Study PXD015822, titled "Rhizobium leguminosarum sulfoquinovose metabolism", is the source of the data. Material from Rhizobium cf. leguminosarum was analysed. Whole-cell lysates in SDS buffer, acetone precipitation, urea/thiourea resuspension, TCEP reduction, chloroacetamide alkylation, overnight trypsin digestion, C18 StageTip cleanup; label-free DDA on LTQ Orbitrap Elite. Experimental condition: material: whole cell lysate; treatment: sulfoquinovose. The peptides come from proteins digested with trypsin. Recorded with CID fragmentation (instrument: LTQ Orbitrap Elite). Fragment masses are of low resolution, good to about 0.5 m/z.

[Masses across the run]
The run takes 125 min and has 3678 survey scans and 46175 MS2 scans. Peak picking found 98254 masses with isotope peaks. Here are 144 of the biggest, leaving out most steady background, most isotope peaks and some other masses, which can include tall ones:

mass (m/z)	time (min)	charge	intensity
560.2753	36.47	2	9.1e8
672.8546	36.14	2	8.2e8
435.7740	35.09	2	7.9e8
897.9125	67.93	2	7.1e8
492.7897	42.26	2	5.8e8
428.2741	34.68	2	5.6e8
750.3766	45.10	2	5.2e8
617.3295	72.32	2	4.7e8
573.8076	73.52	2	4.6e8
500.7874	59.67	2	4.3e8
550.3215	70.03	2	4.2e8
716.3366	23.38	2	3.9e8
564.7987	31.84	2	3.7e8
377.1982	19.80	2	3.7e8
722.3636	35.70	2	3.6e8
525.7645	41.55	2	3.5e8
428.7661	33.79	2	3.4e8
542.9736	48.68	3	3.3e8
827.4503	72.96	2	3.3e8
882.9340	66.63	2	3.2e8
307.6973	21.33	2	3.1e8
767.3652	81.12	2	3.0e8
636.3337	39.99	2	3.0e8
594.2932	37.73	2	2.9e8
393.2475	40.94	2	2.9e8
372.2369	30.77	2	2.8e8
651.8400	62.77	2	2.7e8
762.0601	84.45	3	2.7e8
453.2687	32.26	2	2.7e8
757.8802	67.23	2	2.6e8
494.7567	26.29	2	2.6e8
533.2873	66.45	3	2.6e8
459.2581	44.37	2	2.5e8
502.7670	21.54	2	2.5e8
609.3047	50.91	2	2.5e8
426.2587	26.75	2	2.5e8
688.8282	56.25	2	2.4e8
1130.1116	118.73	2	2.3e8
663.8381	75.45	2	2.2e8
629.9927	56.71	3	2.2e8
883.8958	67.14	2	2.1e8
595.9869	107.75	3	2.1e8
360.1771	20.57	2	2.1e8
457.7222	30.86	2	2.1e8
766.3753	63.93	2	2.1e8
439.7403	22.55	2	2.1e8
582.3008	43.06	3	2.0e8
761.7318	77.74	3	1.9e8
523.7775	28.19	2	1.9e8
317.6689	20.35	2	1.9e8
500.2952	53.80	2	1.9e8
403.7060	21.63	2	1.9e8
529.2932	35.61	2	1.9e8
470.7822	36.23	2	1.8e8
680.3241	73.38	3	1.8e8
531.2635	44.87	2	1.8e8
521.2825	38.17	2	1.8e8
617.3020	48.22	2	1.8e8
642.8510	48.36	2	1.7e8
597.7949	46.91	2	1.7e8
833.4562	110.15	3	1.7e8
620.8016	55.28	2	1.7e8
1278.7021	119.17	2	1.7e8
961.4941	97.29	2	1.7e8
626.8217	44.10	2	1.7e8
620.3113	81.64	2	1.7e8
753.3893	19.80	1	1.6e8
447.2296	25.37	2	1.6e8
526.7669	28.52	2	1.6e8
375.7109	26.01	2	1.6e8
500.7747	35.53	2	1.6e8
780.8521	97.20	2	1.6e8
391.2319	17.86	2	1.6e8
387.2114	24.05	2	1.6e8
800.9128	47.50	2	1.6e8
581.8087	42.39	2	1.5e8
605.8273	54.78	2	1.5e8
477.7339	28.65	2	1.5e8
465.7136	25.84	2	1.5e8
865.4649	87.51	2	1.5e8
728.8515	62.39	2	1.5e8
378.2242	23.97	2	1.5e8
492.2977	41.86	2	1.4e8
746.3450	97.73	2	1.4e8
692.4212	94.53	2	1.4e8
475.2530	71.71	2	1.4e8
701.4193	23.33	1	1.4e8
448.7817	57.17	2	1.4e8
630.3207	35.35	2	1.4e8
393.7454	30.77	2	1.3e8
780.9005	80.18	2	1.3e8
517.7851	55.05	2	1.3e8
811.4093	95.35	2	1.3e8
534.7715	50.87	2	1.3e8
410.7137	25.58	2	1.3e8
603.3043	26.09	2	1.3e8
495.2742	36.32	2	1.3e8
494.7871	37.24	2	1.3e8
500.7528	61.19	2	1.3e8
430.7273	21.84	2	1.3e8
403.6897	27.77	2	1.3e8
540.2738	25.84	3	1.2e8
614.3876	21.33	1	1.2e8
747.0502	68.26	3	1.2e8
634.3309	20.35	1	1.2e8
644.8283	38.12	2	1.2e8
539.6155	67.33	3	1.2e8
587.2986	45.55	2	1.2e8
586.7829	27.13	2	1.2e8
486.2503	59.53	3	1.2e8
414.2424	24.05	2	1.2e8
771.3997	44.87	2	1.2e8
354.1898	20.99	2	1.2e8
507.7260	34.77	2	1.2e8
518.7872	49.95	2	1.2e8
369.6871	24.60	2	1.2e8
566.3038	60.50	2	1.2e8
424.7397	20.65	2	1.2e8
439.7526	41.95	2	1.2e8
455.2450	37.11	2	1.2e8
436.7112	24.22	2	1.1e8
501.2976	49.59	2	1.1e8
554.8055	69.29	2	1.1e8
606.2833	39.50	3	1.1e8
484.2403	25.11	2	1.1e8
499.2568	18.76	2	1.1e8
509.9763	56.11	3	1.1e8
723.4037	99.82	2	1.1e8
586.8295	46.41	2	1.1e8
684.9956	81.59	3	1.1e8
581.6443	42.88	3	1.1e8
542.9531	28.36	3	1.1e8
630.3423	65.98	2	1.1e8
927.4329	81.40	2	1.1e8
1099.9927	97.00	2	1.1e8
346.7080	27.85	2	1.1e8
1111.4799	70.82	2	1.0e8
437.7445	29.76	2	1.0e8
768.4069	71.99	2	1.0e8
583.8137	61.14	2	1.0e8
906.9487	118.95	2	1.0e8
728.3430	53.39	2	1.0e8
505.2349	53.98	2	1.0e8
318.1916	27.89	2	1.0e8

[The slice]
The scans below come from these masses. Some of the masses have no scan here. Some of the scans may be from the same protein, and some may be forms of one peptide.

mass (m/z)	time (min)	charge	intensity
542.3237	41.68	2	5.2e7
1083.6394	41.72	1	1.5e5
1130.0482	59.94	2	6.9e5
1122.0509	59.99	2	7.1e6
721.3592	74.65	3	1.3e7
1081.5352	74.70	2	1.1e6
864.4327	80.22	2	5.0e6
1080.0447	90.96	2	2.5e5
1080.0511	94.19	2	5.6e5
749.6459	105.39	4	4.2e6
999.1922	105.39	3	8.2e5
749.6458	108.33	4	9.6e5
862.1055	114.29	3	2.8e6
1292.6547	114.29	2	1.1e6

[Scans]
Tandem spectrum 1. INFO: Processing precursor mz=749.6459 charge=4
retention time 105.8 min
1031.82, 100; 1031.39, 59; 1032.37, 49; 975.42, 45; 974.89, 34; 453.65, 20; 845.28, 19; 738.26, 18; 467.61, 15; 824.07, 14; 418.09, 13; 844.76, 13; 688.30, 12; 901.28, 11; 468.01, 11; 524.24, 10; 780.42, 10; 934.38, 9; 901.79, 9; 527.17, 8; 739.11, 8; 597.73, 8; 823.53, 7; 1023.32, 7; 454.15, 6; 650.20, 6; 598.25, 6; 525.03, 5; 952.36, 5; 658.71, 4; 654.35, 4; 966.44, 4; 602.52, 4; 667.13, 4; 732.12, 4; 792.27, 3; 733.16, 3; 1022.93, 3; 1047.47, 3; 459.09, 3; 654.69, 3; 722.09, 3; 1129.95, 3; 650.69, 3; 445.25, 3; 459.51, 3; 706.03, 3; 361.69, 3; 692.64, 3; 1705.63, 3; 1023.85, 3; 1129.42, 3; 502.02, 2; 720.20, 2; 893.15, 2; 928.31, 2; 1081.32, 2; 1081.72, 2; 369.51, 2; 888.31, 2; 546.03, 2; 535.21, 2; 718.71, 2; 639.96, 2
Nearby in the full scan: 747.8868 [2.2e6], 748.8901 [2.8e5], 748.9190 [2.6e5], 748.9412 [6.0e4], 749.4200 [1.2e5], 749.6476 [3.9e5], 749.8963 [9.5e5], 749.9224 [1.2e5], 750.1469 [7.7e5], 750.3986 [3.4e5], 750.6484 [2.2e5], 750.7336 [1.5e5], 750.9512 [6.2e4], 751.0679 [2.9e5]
Interpretation: AAIRDPNPVIFLENEILYGQHFDVPK
Probability: 90%
Source protein: Pyruvate dehydrogenase E1 component subunit beta (ELI03_09090, A0A4Q8XYA2, Rhizobium leguminosarum)
Fragment assignments:
- 418.09: b(8)++
- 467.61: b(9)++
- 524.24: b(10)++
- 527.17: b(5)
- 597.73: b(11)++
- 654.35: b(12)++
- 658.71: y(11)++
- 688.30: y(17)+++
- 718.71: b(13)++
- 720.20: b(7)-H2O
- 738.26: b(7)
- 739.11: b(7) M+1
- 780.42: y(13)++
- 824.07: y(21)+++
- 845.28: y(14)++
- 901.28: y(15)++
- 934.38: b(9)
- 974.89: y(16)++
- 1031.82: y(17)++
- 1047.47: b(10)
- 1081.32: y(18)++
- 1129.42: y(19)++

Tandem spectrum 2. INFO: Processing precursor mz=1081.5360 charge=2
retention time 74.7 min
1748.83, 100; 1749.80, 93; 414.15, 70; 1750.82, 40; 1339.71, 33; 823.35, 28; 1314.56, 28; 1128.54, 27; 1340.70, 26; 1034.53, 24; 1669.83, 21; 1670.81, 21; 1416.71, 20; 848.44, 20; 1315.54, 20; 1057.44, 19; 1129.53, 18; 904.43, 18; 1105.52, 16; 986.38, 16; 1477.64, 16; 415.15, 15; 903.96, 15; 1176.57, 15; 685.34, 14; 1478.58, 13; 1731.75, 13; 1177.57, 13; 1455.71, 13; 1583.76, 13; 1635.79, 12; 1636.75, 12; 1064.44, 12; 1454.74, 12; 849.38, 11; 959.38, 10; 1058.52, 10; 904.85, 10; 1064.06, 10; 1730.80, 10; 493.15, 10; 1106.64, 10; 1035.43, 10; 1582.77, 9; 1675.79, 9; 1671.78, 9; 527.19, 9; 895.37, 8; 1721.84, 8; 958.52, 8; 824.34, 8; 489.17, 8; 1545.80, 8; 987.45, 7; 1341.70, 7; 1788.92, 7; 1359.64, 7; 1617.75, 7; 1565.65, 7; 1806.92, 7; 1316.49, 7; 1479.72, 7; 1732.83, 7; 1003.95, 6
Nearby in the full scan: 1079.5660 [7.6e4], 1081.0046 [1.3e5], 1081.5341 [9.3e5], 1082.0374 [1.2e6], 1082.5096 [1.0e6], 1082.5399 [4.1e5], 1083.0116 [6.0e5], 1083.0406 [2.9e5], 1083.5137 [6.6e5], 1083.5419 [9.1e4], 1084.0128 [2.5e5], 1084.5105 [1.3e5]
Interpretation: VGAQHSQDYAAWYSAIPGLK
Probability: 99%
Source protein: Pyruvate dehydrogenase E1 component subunit beta (ELI03_09090, A0A4Q8XYA2, Rhizobium leguminosarum)
Fragment assignments:
- 414.15: y(4)
- 415.15: y(4) M+1
- 493.15: b(5)
- 527.19: y(5)
- 685.34: y(7)
- 823.35: b(8)
- 824.34: b(8) M+1
- 848.44: y(8)
- 849.38: y(8) M+1
- 904.43: y(16)++
- 958.52: a(9)
- 986.38: b(9)
- 987.45: b(9) M+1
- 1003.95: y(18)++
- 1034.53: y(9)
- 1035.43: y(9) M+1
- 1057.44: b(10)
- 1058.52: b(10) M+1
- 1105.52: y(10)
- 1106.64: y(10) M+1
- 1128.54: b(11)
- 1129.53: b(11) M+1
- 1176.57: y(11)
- 1177.57: y(11) M+1
- 1314.56: b(12)
- 1315.54: b(12) M+1
- 1339.71: y(12)
- 1340.70: y(12) M+1
- 1454.74: y(13)
- 1455.71: y(13) M+1
- 1477.64: b(13)
- 1478.58: b(13) M+1
- 1565.65: y(14)-NH3
- 1582.77: y(14)
- 1617.75: b(15)-H2O
- 1635.79: b(15)
- 1636.75: b(15) M+1
- 1669.83: y(15)
- 1670.81: y(15) M+1
- 1730.80: b(16)-H2O
- 1731.75: b(16)-NH3
- 1732.83: b(16)-NH3 M+1
- 1748.83: b(16)
- 1749.80: b(16) M+1
- 1788.92: y(16)-H2O
- 1806.92: y(16)

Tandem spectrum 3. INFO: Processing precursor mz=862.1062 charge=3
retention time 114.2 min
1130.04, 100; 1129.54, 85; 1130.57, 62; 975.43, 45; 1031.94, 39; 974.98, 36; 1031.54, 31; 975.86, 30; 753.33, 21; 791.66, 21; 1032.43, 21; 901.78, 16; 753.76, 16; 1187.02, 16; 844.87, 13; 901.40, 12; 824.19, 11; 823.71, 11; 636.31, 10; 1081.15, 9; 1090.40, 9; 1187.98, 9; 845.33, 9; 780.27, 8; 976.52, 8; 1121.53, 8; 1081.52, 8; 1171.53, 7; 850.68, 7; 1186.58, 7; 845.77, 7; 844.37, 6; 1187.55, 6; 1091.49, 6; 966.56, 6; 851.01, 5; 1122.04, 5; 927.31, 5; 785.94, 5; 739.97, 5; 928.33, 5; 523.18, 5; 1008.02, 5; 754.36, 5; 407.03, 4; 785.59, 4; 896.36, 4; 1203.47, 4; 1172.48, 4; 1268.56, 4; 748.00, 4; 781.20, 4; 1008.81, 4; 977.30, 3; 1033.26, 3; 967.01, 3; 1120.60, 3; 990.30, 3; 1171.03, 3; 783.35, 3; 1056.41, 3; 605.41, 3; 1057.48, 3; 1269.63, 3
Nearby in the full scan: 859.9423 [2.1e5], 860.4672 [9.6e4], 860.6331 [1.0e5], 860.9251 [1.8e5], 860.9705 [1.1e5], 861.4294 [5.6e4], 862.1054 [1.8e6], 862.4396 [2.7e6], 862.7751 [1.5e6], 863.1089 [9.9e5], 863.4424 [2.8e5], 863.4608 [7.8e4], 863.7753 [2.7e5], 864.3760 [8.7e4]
Compared with scan 1, this peptide measures about 411.26 Da lighter. The peaks in common include scan 1's y(13)++, y(14)++, y(17)++, y(18)++ and y(21)+++. Moved by the same mass: scan 1's b(9) to 523.18 (b(5) here), b(10) to 636.31 (b(6) here).
Interpretation: DPNPVIFLENEILYGQHFDVPK
Probability: 99%
Source protein: Pyruvate dehydrogenase E1 component subunit beta (ELI03_09090, A0A4Q8XYA2, Rhizobium leguminosarum)
Fragment assignments:
- 523.18: b(5)
- 605.41: y(5)
- 636.31: b(6)
- 753.76: y(19)+++
- 780.27: y(13)++
- 783.35: b(7)
- 791.66: y(20)+++
- 824.19: y(21)+++
- 844.87: y(14)++
- 896.36: b(8)
- 901.78: y(15)++
- 975.43: y(16)++
- 1031.94: y(17)++
- 1081.15: y(18)++
- 1090.40: y(9)
- 1091.49: y(9) M+1
- 1130.04: y(19)++
- 1187.02: y(20)++
- 1203.47: y(10)
- 1268.56: b(11)
- 1269.63: b(11) M+1

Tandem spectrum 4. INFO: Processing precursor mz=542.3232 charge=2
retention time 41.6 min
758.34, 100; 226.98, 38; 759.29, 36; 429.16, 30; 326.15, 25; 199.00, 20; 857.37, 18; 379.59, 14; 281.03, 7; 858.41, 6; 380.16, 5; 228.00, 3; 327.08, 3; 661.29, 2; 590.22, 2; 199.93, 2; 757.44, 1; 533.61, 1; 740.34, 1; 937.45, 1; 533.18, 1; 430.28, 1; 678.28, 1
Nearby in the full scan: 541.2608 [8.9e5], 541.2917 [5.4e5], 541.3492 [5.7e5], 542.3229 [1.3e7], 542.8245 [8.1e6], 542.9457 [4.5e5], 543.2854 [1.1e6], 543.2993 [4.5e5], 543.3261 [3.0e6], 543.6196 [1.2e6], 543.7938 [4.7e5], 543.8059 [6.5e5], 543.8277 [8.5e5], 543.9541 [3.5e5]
Interpretation: LLVPAGTEGVK
Probability: 99%
Source protein: Pyruvate dehydrogenase E1 component subunit beta (ELI03_09090, A0A4Q8XYA2, Rhizobium leguminosarum)
Fragment assignments:
- 199.00: a(2)
- 226.98: b(2)
- 326.15: b(3)
- 379.59: y(8)++
- 429.16: y(9)++
- 661.29: y(7)
- 740.34: y(8)-H2O
- 758.34: y(8)
- 759.29: y(8) M+1
- 857.37: y(9)
- 858.41: y(9) M+1
- 937.45: b(10)

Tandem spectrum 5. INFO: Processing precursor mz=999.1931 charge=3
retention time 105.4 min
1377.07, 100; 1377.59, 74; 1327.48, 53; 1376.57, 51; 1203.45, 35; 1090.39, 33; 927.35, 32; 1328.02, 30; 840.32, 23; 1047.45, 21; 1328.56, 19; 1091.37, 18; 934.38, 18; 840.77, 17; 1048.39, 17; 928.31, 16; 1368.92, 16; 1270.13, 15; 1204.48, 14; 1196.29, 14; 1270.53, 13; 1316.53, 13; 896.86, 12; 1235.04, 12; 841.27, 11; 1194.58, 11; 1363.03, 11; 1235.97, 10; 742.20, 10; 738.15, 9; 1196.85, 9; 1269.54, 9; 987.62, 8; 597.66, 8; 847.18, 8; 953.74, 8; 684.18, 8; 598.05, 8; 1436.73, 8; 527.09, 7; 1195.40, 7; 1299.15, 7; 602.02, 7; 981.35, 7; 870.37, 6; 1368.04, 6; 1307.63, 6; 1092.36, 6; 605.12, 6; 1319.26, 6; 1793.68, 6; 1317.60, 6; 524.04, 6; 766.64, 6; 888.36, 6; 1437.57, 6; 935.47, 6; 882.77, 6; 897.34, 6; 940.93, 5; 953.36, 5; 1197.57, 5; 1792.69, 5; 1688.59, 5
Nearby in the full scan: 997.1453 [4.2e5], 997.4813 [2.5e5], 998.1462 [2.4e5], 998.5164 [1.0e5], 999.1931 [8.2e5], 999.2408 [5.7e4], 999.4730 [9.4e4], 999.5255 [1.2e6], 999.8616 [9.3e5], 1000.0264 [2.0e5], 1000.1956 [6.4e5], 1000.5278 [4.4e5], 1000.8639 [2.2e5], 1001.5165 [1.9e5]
Same neutral mass as scan 1, at another charge and at about the same time. The peaks in common include that scan's b(5), b(7), b(9), b(10) and b(11)++.
Interpretation: AAIRDPNPVIFLENEILYGQHFDVPK
Probability: 99%
Source protein: Pyruvate dehydrogenase E1 component subunit beta (ELI03_09090, A0A4Q8XYA2, Rhizobium leguminosarum)
Fragment assignments:
- 527.09: b(5)
- 597.66: b(11)++
- 605.12: y(5)
- 738.15: b(7)
- 742.20: y(6)
- 840.32: b(15)++
- 870.37: y(7)
- 896.86: b(16)++
- 927.35: y(8)
- 928.31: y(8) M+1
- 934.38: b(9)
- 935.47: b(9) M+1
- 953.36: b(17)++
- 1047.45: b(10)
- 1048.39: b(10) M+1
- 1090.39: y(9)
- 1091.37: y(9) M+1
- 1194.58: b(11)
- 1195.40: b(11) M+1
- 1196.29: b(21)++
- 1203.45: y(10)
- 1204.48: y(10) M+1
- 1235.04: y(21)++
- 1270.13: b(22)++
- 1307.63: b(12)
- 1316.53: y(11)
- 1317.60: y(11) M+1
- 1327.48: b(23)++
- 1377.07: b(24)++
- 1436.73: b(13)
- 1437.57: b(13) M+1
- 1688.59: y(14)
- 1792.69: b(16)
- 1793.68: b(16) M+1

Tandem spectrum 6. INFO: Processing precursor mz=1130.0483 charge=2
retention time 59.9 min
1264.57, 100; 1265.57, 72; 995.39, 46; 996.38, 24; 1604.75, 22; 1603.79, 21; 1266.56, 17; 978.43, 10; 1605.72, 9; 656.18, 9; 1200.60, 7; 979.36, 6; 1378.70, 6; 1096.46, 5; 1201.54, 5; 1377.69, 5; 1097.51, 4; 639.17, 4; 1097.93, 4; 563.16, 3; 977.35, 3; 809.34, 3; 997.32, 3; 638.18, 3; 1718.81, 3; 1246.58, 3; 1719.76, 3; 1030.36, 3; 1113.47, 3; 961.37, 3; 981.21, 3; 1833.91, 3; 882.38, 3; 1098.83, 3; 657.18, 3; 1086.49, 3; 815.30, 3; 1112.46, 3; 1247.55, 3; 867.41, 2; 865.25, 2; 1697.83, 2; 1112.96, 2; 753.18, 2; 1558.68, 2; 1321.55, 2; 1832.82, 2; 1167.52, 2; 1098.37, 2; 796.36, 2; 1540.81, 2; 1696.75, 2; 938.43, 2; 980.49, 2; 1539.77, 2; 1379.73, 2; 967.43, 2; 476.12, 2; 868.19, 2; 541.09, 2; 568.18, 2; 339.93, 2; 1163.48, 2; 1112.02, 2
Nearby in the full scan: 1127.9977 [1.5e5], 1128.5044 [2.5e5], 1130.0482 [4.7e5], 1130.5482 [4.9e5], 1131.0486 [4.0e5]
Interpretation: AQVQNDPEIPAGTEM(ox)VSTTVR
Probability: 99%
Source protein: Pyruvate dehydrogenase E1 component subunit beta (ELI03_09090, A0A4Q8XYA2, Rhizobium leguminosarum)
Fragment assignments:
- 563.16: y(5)
- 638.18: b(6)-H2O
- 639.17: b(6)-NH3
- 656.18: b(6)
- 657.18: b(6) M+1
- 753.18: b(7)
- 809.34: y(7)
- 865.25: b(8)-NH3
- 882.38: b(8)
- 938.43: y(8)
- 967.43: a(9)
- 977.35: b(9)-H2O
- 978.43: b(9)-NH3
- 979.36: b(9)-NH3 M+1
- 995.39: b(9)
- 996.38: b(9) M+1
- 1030.36: y(19)++
- 1096.46: y(10)
- 1097.51: y(10) M+1
- 1163.48: b(11)
- 1167.52: y(11)
- 1246.58: y(12)-H2O
- 1264.57: y(12)
- 1265.57: y(12) M+1
- 1321.55: b(13)
- 1377.69: y(13)
- 1603.79: y(15)
- 1604.75: y(15) M+1
- 1696.75: b(16)
- 1697.83: b(16) M+1
- 1718.81: y(16)
- 1719.76: y(16) M+1
- 1832.82: y(17)
- 1833.91: y(17) M+1

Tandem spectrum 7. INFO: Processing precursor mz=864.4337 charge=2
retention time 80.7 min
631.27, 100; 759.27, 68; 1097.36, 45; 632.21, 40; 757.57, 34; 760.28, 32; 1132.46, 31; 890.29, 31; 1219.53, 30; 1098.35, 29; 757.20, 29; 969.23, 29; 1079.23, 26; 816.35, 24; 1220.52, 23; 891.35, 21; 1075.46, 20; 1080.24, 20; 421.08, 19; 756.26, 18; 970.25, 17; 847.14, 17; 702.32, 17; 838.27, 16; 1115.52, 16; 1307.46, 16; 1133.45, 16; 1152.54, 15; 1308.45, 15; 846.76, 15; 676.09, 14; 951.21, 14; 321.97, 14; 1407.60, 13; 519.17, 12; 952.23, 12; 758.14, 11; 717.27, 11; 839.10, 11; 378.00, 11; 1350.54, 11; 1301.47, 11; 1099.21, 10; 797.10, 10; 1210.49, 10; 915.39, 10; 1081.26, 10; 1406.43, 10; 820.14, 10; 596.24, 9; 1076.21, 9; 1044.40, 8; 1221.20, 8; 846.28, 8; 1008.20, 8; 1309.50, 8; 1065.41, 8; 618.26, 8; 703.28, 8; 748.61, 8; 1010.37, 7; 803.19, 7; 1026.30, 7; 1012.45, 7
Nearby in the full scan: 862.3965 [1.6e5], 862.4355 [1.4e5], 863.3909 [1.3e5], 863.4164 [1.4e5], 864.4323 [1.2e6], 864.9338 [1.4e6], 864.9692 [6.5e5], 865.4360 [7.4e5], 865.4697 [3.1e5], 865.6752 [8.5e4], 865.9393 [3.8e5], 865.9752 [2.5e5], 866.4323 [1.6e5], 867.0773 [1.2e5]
Interpretation: TLYMSGGQMGAPIVFR
Probability: 99%
Source protein: Pyruvate dehydrogenase E1 component subunit beta (ELI03_09090, A0A4Q8XYA2, Rhizobium leguminosarum)
Fragment assignments:
- 321.97: y(2)
- 378.00: b(3)
- 421.08: y(3)
- 596.24: b(5)
- 631.27: y(5)
- 632.21: y(5) M+1
- 702.32: y(6)
- 703.28: y(6) M+1
- 757.57: y(14)++
- 759.27: y(7)
- 760.28: y(7) M+1
- 838.27: b(8)
- 839.10: b(8) M+1
- 890.29: y(8)
- 891.35: y(8) M+1
- 951.21: b(9)-H2O
- 969.23: b(9)
- 970.25: b(9) M+1
- 1026.30: b(10)
- 1075.46: y(10)
- 1097.36: b(11)
- 1098.35: b(11) M+1
- 1132.46: y(11)
- 1133.45: y(11) M+1
- 1219.53: y(12)
- 1220.52: y(12) M+1
- 1307.46: b(13)
- 1308.45: b(13) M+1
- 1350.54: y(13)
- 1406.43: b(14)

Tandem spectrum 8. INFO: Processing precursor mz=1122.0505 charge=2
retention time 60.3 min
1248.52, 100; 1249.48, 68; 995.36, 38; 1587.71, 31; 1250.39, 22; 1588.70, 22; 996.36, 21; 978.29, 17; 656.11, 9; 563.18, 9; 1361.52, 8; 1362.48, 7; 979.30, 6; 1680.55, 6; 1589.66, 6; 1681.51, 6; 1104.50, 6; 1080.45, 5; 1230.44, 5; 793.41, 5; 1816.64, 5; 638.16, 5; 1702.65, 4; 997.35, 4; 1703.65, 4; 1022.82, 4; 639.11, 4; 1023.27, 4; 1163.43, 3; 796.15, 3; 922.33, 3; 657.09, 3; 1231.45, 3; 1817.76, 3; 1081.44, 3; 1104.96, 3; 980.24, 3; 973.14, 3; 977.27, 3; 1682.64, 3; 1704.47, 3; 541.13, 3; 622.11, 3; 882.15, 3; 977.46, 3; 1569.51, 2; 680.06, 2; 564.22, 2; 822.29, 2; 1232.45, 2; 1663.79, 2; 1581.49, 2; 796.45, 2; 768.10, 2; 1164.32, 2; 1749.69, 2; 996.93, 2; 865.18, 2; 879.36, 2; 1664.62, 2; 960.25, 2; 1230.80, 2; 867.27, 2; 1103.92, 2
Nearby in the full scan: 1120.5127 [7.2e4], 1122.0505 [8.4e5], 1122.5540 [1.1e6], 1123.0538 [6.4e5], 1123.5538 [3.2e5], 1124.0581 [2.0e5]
Compared with scan 6, this peptide measures about 16.00 Da lighter. Recurring here: scan 6's b(6), b(8), b(9), b(11) and y(5). Moved by the same mass: that scan's b(16) to 1680.55, y(7) to 793.41, y(8) to 922.33, y(10) to 1080.45, y(12) to 1248.52.
Interpretation: AQVQNDPEIPAGTEMVSTTVR
Probability: 99%
Source protein: Pyruvate dehydrogenase E1 component subunit beta (ELI03_09090, A0A4Q8XYA2, Rhizobium leguminosarum)
Fragment assignments:
- 541.13: b(5)
- 563.18: y(5)
- 564.22: y(5) M+1
- 638.16: b(6)-H2O
- 656.11: b(6)
- 657.09: b(6) M+1
- 793.41: y(7)
- 865.18: b(8)-NH3
- 882.15: b(8)
- 922.33: y(8)
- 977.27: b(9)-H2O
- 978.29: b(9)-NH3
- 979.30: b(9)-NH3 M+1
- 995.36: b(9)
- 996.36: b(9) M+1
- 1023.27: y(9)
- 1080.45: y(10)
- 1081.44: y(10) M+1
- 1163.43: b(11)
- 1164.32: b(11) M+1
- 1230.44: y(12)-H2O
- 1248.52: y(12)
- 1249.48: y(12) M+1
- 1361.52: y(13)
- 1362.48: y(13) M+1
- 1581.49: b(15)
- 1587.71: y(15)
- 1588.70: y(15) M+1
- 1663.79: b(16)-NH3
- 1664.62: b(16)-NH3 M+1
- 1680.55: b(16)
- 1681.51: b(16) M+1
- 1702.65: y(16)
- 1703.65: y(16) M+1
- 1749.69: b(17)-H2O
- 1816.64: y(17)
- 1817.76: y(17) M+1

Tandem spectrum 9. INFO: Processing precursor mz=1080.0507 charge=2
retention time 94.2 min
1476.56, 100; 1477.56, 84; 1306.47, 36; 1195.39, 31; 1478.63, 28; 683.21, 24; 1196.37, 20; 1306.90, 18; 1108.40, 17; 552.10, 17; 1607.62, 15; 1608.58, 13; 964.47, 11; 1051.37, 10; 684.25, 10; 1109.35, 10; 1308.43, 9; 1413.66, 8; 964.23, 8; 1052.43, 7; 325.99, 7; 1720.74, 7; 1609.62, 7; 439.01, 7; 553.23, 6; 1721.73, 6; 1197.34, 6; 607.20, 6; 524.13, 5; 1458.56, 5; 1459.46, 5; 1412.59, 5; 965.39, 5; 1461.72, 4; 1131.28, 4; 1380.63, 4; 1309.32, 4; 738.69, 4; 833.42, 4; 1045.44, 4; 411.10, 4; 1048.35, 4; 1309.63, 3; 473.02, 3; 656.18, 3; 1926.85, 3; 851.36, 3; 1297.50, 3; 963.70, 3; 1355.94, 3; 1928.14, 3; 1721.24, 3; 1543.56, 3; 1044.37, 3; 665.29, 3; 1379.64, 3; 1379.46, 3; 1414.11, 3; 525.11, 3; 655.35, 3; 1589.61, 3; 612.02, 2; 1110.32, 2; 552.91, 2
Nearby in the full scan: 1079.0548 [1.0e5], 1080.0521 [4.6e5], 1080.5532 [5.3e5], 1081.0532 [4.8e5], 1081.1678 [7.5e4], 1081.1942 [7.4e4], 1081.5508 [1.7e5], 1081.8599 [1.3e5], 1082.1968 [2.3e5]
Interpretation: PIDILMPALSPTM(ox)EEGTLSK
Probability: 90%
Source protein: Pyruvate dehydrogenase E1 component subunit beta (ELI03_09090, A0A4Q8XYA2, Rhizobium leguminosarum)
Fragment assignments:
- 325.99: b(3)
- 411.10: a(4)
- 439.01: b(4)
- 524.13: a(5)
- 552.10: b(5)
- 552.91: b(5) M+1
- 665.29: b(6)-H2O
- 683.21: b(6)
- 684.25: b(6) M+1
- 738.69: y(14)++
- 833.42: b(8)-H2O
- 851.36: b(8)
- 964.47: b(9)
- 965.39: b(9) M+1
- 1051.37: b(10)
- 1052.43: b(10) M+1
- 1108.40: y(10)
- 1109.35: y(10) M+1
- 1195.39: y(11)
- 1196.37: y(11) M+1
- 1308.43: y(12)
- 1309.32: y(12) M+1
- 1379.46: y(13)
- 1458.56: y(14)-H2O
- 1476.56: y(14)
- 1477.56: y(14) M+1
- 1589.61: y(15)-H2O
- 1607.62: y(15)
- 1608.58: y(15) M+1
- 1720.74: y(16)

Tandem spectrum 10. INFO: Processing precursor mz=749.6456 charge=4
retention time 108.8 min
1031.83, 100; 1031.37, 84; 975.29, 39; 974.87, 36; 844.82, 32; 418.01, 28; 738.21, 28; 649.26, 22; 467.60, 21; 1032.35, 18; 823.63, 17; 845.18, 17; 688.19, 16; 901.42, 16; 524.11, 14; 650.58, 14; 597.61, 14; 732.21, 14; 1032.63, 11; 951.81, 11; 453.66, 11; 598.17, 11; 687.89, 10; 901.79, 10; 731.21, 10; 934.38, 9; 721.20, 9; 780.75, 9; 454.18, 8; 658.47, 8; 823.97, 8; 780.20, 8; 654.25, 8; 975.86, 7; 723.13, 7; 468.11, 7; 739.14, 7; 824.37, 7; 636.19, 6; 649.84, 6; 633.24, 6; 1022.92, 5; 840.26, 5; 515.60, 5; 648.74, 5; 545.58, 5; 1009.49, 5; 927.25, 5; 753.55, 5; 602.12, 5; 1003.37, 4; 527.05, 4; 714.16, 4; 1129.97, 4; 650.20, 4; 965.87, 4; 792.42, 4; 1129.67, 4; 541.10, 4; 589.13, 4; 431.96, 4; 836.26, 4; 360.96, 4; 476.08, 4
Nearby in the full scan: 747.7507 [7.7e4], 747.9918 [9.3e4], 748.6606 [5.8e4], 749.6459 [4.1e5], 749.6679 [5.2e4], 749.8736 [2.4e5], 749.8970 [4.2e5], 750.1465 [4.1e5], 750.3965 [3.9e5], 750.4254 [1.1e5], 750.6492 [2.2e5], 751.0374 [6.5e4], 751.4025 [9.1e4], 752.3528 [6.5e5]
Same precursor as scan 1, but 3 min later. Recurring here: that scan's y(13)++, y(14)++, y(15)++, y(16)++, y(17)++, y(17)+++, y(19)++ and y(21)+++.
Interpretation: AAIRDPNPVIFLENEILYGQHFDVPK
Probability: 99%
Source protein: Pyruvate dehydrogenase E1 component subunit beta (ELI03_09090, A0A4Q8XYA2, Rhizobium leguminosarum)
Fragment assignments:
- 598.17: b(11)++
- 650.58: y(16)+++
- 688.19: y(17)+++
- 721.20: y(18)+++ or b(7)-NH3
- 738.21: b(7)
- 739.14: b(7) M+1
- 780.75: y(13)++
- 823.97: y(21)+++
- 844.82: y(14)++
- 901.42: y(15)++
- 934.38: b(9)
- 975.29: y(16)++
- 1031.83: y(17)++
- 1129.67: y(19)++

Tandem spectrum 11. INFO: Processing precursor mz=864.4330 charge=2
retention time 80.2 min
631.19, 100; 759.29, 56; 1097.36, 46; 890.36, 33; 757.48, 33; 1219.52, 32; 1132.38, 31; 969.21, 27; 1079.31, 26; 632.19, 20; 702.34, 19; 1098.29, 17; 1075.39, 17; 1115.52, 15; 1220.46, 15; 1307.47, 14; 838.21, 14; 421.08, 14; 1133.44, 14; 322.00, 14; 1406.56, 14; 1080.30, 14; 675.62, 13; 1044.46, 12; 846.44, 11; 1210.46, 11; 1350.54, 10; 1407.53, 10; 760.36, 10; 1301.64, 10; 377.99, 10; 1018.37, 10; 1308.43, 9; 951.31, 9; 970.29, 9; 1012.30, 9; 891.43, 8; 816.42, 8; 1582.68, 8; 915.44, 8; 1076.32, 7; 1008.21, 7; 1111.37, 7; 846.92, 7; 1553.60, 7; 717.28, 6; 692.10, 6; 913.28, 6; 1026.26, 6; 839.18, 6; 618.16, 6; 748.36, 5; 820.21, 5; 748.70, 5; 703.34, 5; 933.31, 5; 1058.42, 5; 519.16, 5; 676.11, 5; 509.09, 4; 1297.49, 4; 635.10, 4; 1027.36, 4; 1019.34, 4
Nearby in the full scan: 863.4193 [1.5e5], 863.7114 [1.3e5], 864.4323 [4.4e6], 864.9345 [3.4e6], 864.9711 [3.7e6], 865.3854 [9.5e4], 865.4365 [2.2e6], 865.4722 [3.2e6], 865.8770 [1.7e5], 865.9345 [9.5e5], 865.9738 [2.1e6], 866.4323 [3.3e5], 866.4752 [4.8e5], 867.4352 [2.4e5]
The same precursor as scan 7. The peaks in common include scan 7's y(6), y(7), y(8), y(10), y(11), y(12), y(13) and y(14)++.
Interpretation: TLYMSGGQMGAPIVFR
Probability: 99%
Source protein: Pyruvate dehydrogenase E1 component subunit beta (ELI03_09090, A0A4Q8XYA2, Rhizobium leguminosarum)
Fragment assignments:
- 322.00: y(2)
- 377.99: b(3)
- 421.08: y(3)
- 509.09: b(4)
- 631.19: y(5)
- 632.19: y(5) M+1
- 635.10: b(6)-H2O
- 675.62: y(13)++
- 692.10: b(7)-H2O
- 702.34: y(6)
- 703.34: y(6) M+1
- 748.36: y(14)-H2O++
- 757.48: y(14)++
- 759.29: y(7)
- 760.36: y(7) M+1
- 820.21: b(8)-H2O
- 838.21: b(8)
- 839.18: b(8) M+1
- 890.36: y(8)
- 891.43: y(8) M+1
- 951.31: b(9)-H2O
- 969.21: b(9)
- 970.29: b(9) M+1
- 1008.21: b(10)-H2O
- 1018.37: y(9)
- 1019.34: y(9) M+1
- 1026.26: b(10)
- 1027.36: b(10) M+1
- 1058.42: y(10)-NH3
- 1075.39: y(10)
- 1076.32: y(10) M+1
- 1079.31: b(11)-H2O
- 1097.36: b(11)
- 1098.29: b(11) M+1
- 1132.38: y(11)
- 1133.44: y(11) M+1
- 1219.52: y(12)
- 1220.46: y(12) M+1
- 1307.47: b(13)
- 1308.43: b(13) M+1
- 1350.54: y(13)
- 1406.56: b(14)
- 1407.53: b(14) M+1
- 1553.60: b(15)

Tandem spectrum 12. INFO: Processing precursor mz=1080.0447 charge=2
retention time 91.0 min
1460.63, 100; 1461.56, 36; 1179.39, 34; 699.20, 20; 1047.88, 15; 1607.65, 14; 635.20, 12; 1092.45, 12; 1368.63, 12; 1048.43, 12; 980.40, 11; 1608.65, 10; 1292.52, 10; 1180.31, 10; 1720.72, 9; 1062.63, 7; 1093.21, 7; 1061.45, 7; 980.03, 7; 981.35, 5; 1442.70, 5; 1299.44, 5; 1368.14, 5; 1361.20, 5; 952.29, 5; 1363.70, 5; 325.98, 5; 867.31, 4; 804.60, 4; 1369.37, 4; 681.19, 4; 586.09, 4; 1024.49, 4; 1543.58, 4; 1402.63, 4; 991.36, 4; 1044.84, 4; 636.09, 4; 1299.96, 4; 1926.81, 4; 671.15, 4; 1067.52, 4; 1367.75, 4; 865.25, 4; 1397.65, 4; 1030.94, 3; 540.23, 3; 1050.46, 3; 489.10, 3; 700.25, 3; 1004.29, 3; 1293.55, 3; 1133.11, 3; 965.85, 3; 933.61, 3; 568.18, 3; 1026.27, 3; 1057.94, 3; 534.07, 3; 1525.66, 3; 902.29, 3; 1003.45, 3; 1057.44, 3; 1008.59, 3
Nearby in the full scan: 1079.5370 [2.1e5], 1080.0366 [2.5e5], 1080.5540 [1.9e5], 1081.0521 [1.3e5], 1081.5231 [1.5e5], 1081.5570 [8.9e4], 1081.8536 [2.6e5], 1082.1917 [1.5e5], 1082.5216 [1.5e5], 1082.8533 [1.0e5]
Same precursor as scan 9, but 3 min earlier. A modification may sit on another residue here, which would move the fragments between the two sites. Recurring here: that scan's b(3), y(15) and y(16).
Interpretation: PIDILM(ox)PALSPTMEEGTLSK
Probability: 90%
Source protein: Pyruvate dehydrogenase E1 component subunit beta (ELI03_09090, A0A4Q8XYA2, Rhizobium leguminosarum)
Fragment assignments:
- 325.98: b(3)
- 681.19: b(6)-H2O
- 699.20: b(6)
- 700.25: b(6) M+1
- 867.31: b(8)
- 965.85: y(18)-H2O++
- 980.40: b(9)
- 981.35: b(9) M+1
- 1050.46: b(10)-NH3
- 1067.52: b(10)
- 1092.45: y(10)
- 1179.39: y(11)
- 1180.31: y(11) M+1
- 1292.52: y(12)
- 1293.55: y(12) M+1
- 1363.70: y(13)
- 1368.63: a(13)
- 1442.70: y(14)-H2O
- 1460.63: y(14)
- 1461.56: y(14) M+1
- 1525.66: b(14)
- 1607.65: y(15)
- 1608.65: y(15) M+1
- 1720.72: y(16)

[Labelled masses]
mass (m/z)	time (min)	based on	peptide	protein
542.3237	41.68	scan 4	LLVPAGTEGVK	Pyruvate dehydrogenase E1 component subunit beta (A0A4Q8XYA2)
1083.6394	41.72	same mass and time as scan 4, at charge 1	LLVPAGTEGVK	Pyruvate dehydrogenase E1 component subunit beta (A0A4Q8XYA2)
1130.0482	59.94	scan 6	AQVQNDPEIPAGTEM(ox)VSTTVR	Pyruvate dehydrogenase E1 component subunit beta (A0A4Q8XYA2)
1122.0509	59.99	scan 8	AQVQNDPEIPAGTEMVSTTVR	Pyruvate dehydrogenase E1 component subunit beta (A0A4Q8XYA2)
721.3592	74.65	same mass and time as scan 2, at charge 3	VGAQHSQDYAAWYSAIPGLK	Pyruvate dehydrogenase E1 component subunit beta (A0A4Q8XYA2)
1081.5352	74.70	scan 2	VGAQHSQDYAAWYSAIPGLK	Pyruvate dehydrogenase E1 component subunit beta (A0A4Q8XYA2)
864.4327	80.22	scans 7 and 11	TLYMSGGQMGAPIVFR	Pyruvate dehydrogenase E1 component subunit beta (A0A4Q8XYA2)
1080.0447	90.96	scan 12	PIDILM(ox)PALSPTMEEGTLSK	Pyruvate dehydrogenase E1 component subunit beta (A0A4Q8XYA2)
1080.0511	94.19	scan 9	PIDILMPALSPTM(ox)EEGTLSK	Pyruvate dehydrogenase E1 component subunit beta (A0A4Q8XYA2)
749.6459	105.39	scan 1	AAIRDPNPVIFLENEILYGQHFDVPK	Pyruvate dehydrogenase E1 component subunit beta (A0A4Q8XYA2)
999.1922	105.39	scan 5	AAIRDPNPVIFLENEILYGQHFDVPK	Pyruvate dehydrogenase E1 component subunit beta (A0A4Q8XYA2)
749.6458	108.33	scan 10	AAIRDPNPVIFLENEILYGQHFDVPK	Pyruvate dehydrogenase E1 component subunit beta (A0A4Q8XYA2)
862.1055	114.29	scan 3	DPNPVIFLENEILYGQHFDVPK	Pyruvate dehydrogenase E1 component subunit beta (A0A4Q8XYA2)
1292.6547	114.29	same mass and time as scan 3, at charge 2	DPNPVIFLENEILYGQHFDVPK	Pyruvate dehydrogenase E1 component subunit beta (A0A4Q8XYA2)

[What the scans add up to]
- Scans 1, 2, 3, 4, 5, 6, 7, 8, 9, 10, 11 and 12: 7 peptides of Pyruvate dehydrogenase E1 component subunit beta (ELI03_09090, A0A4Q8XYA2, Rhizobium leguminosarum). These scans cover residues 2-21, 59-69, 124-144, 238-253, 262-281 and 297-322 of its 463 residues.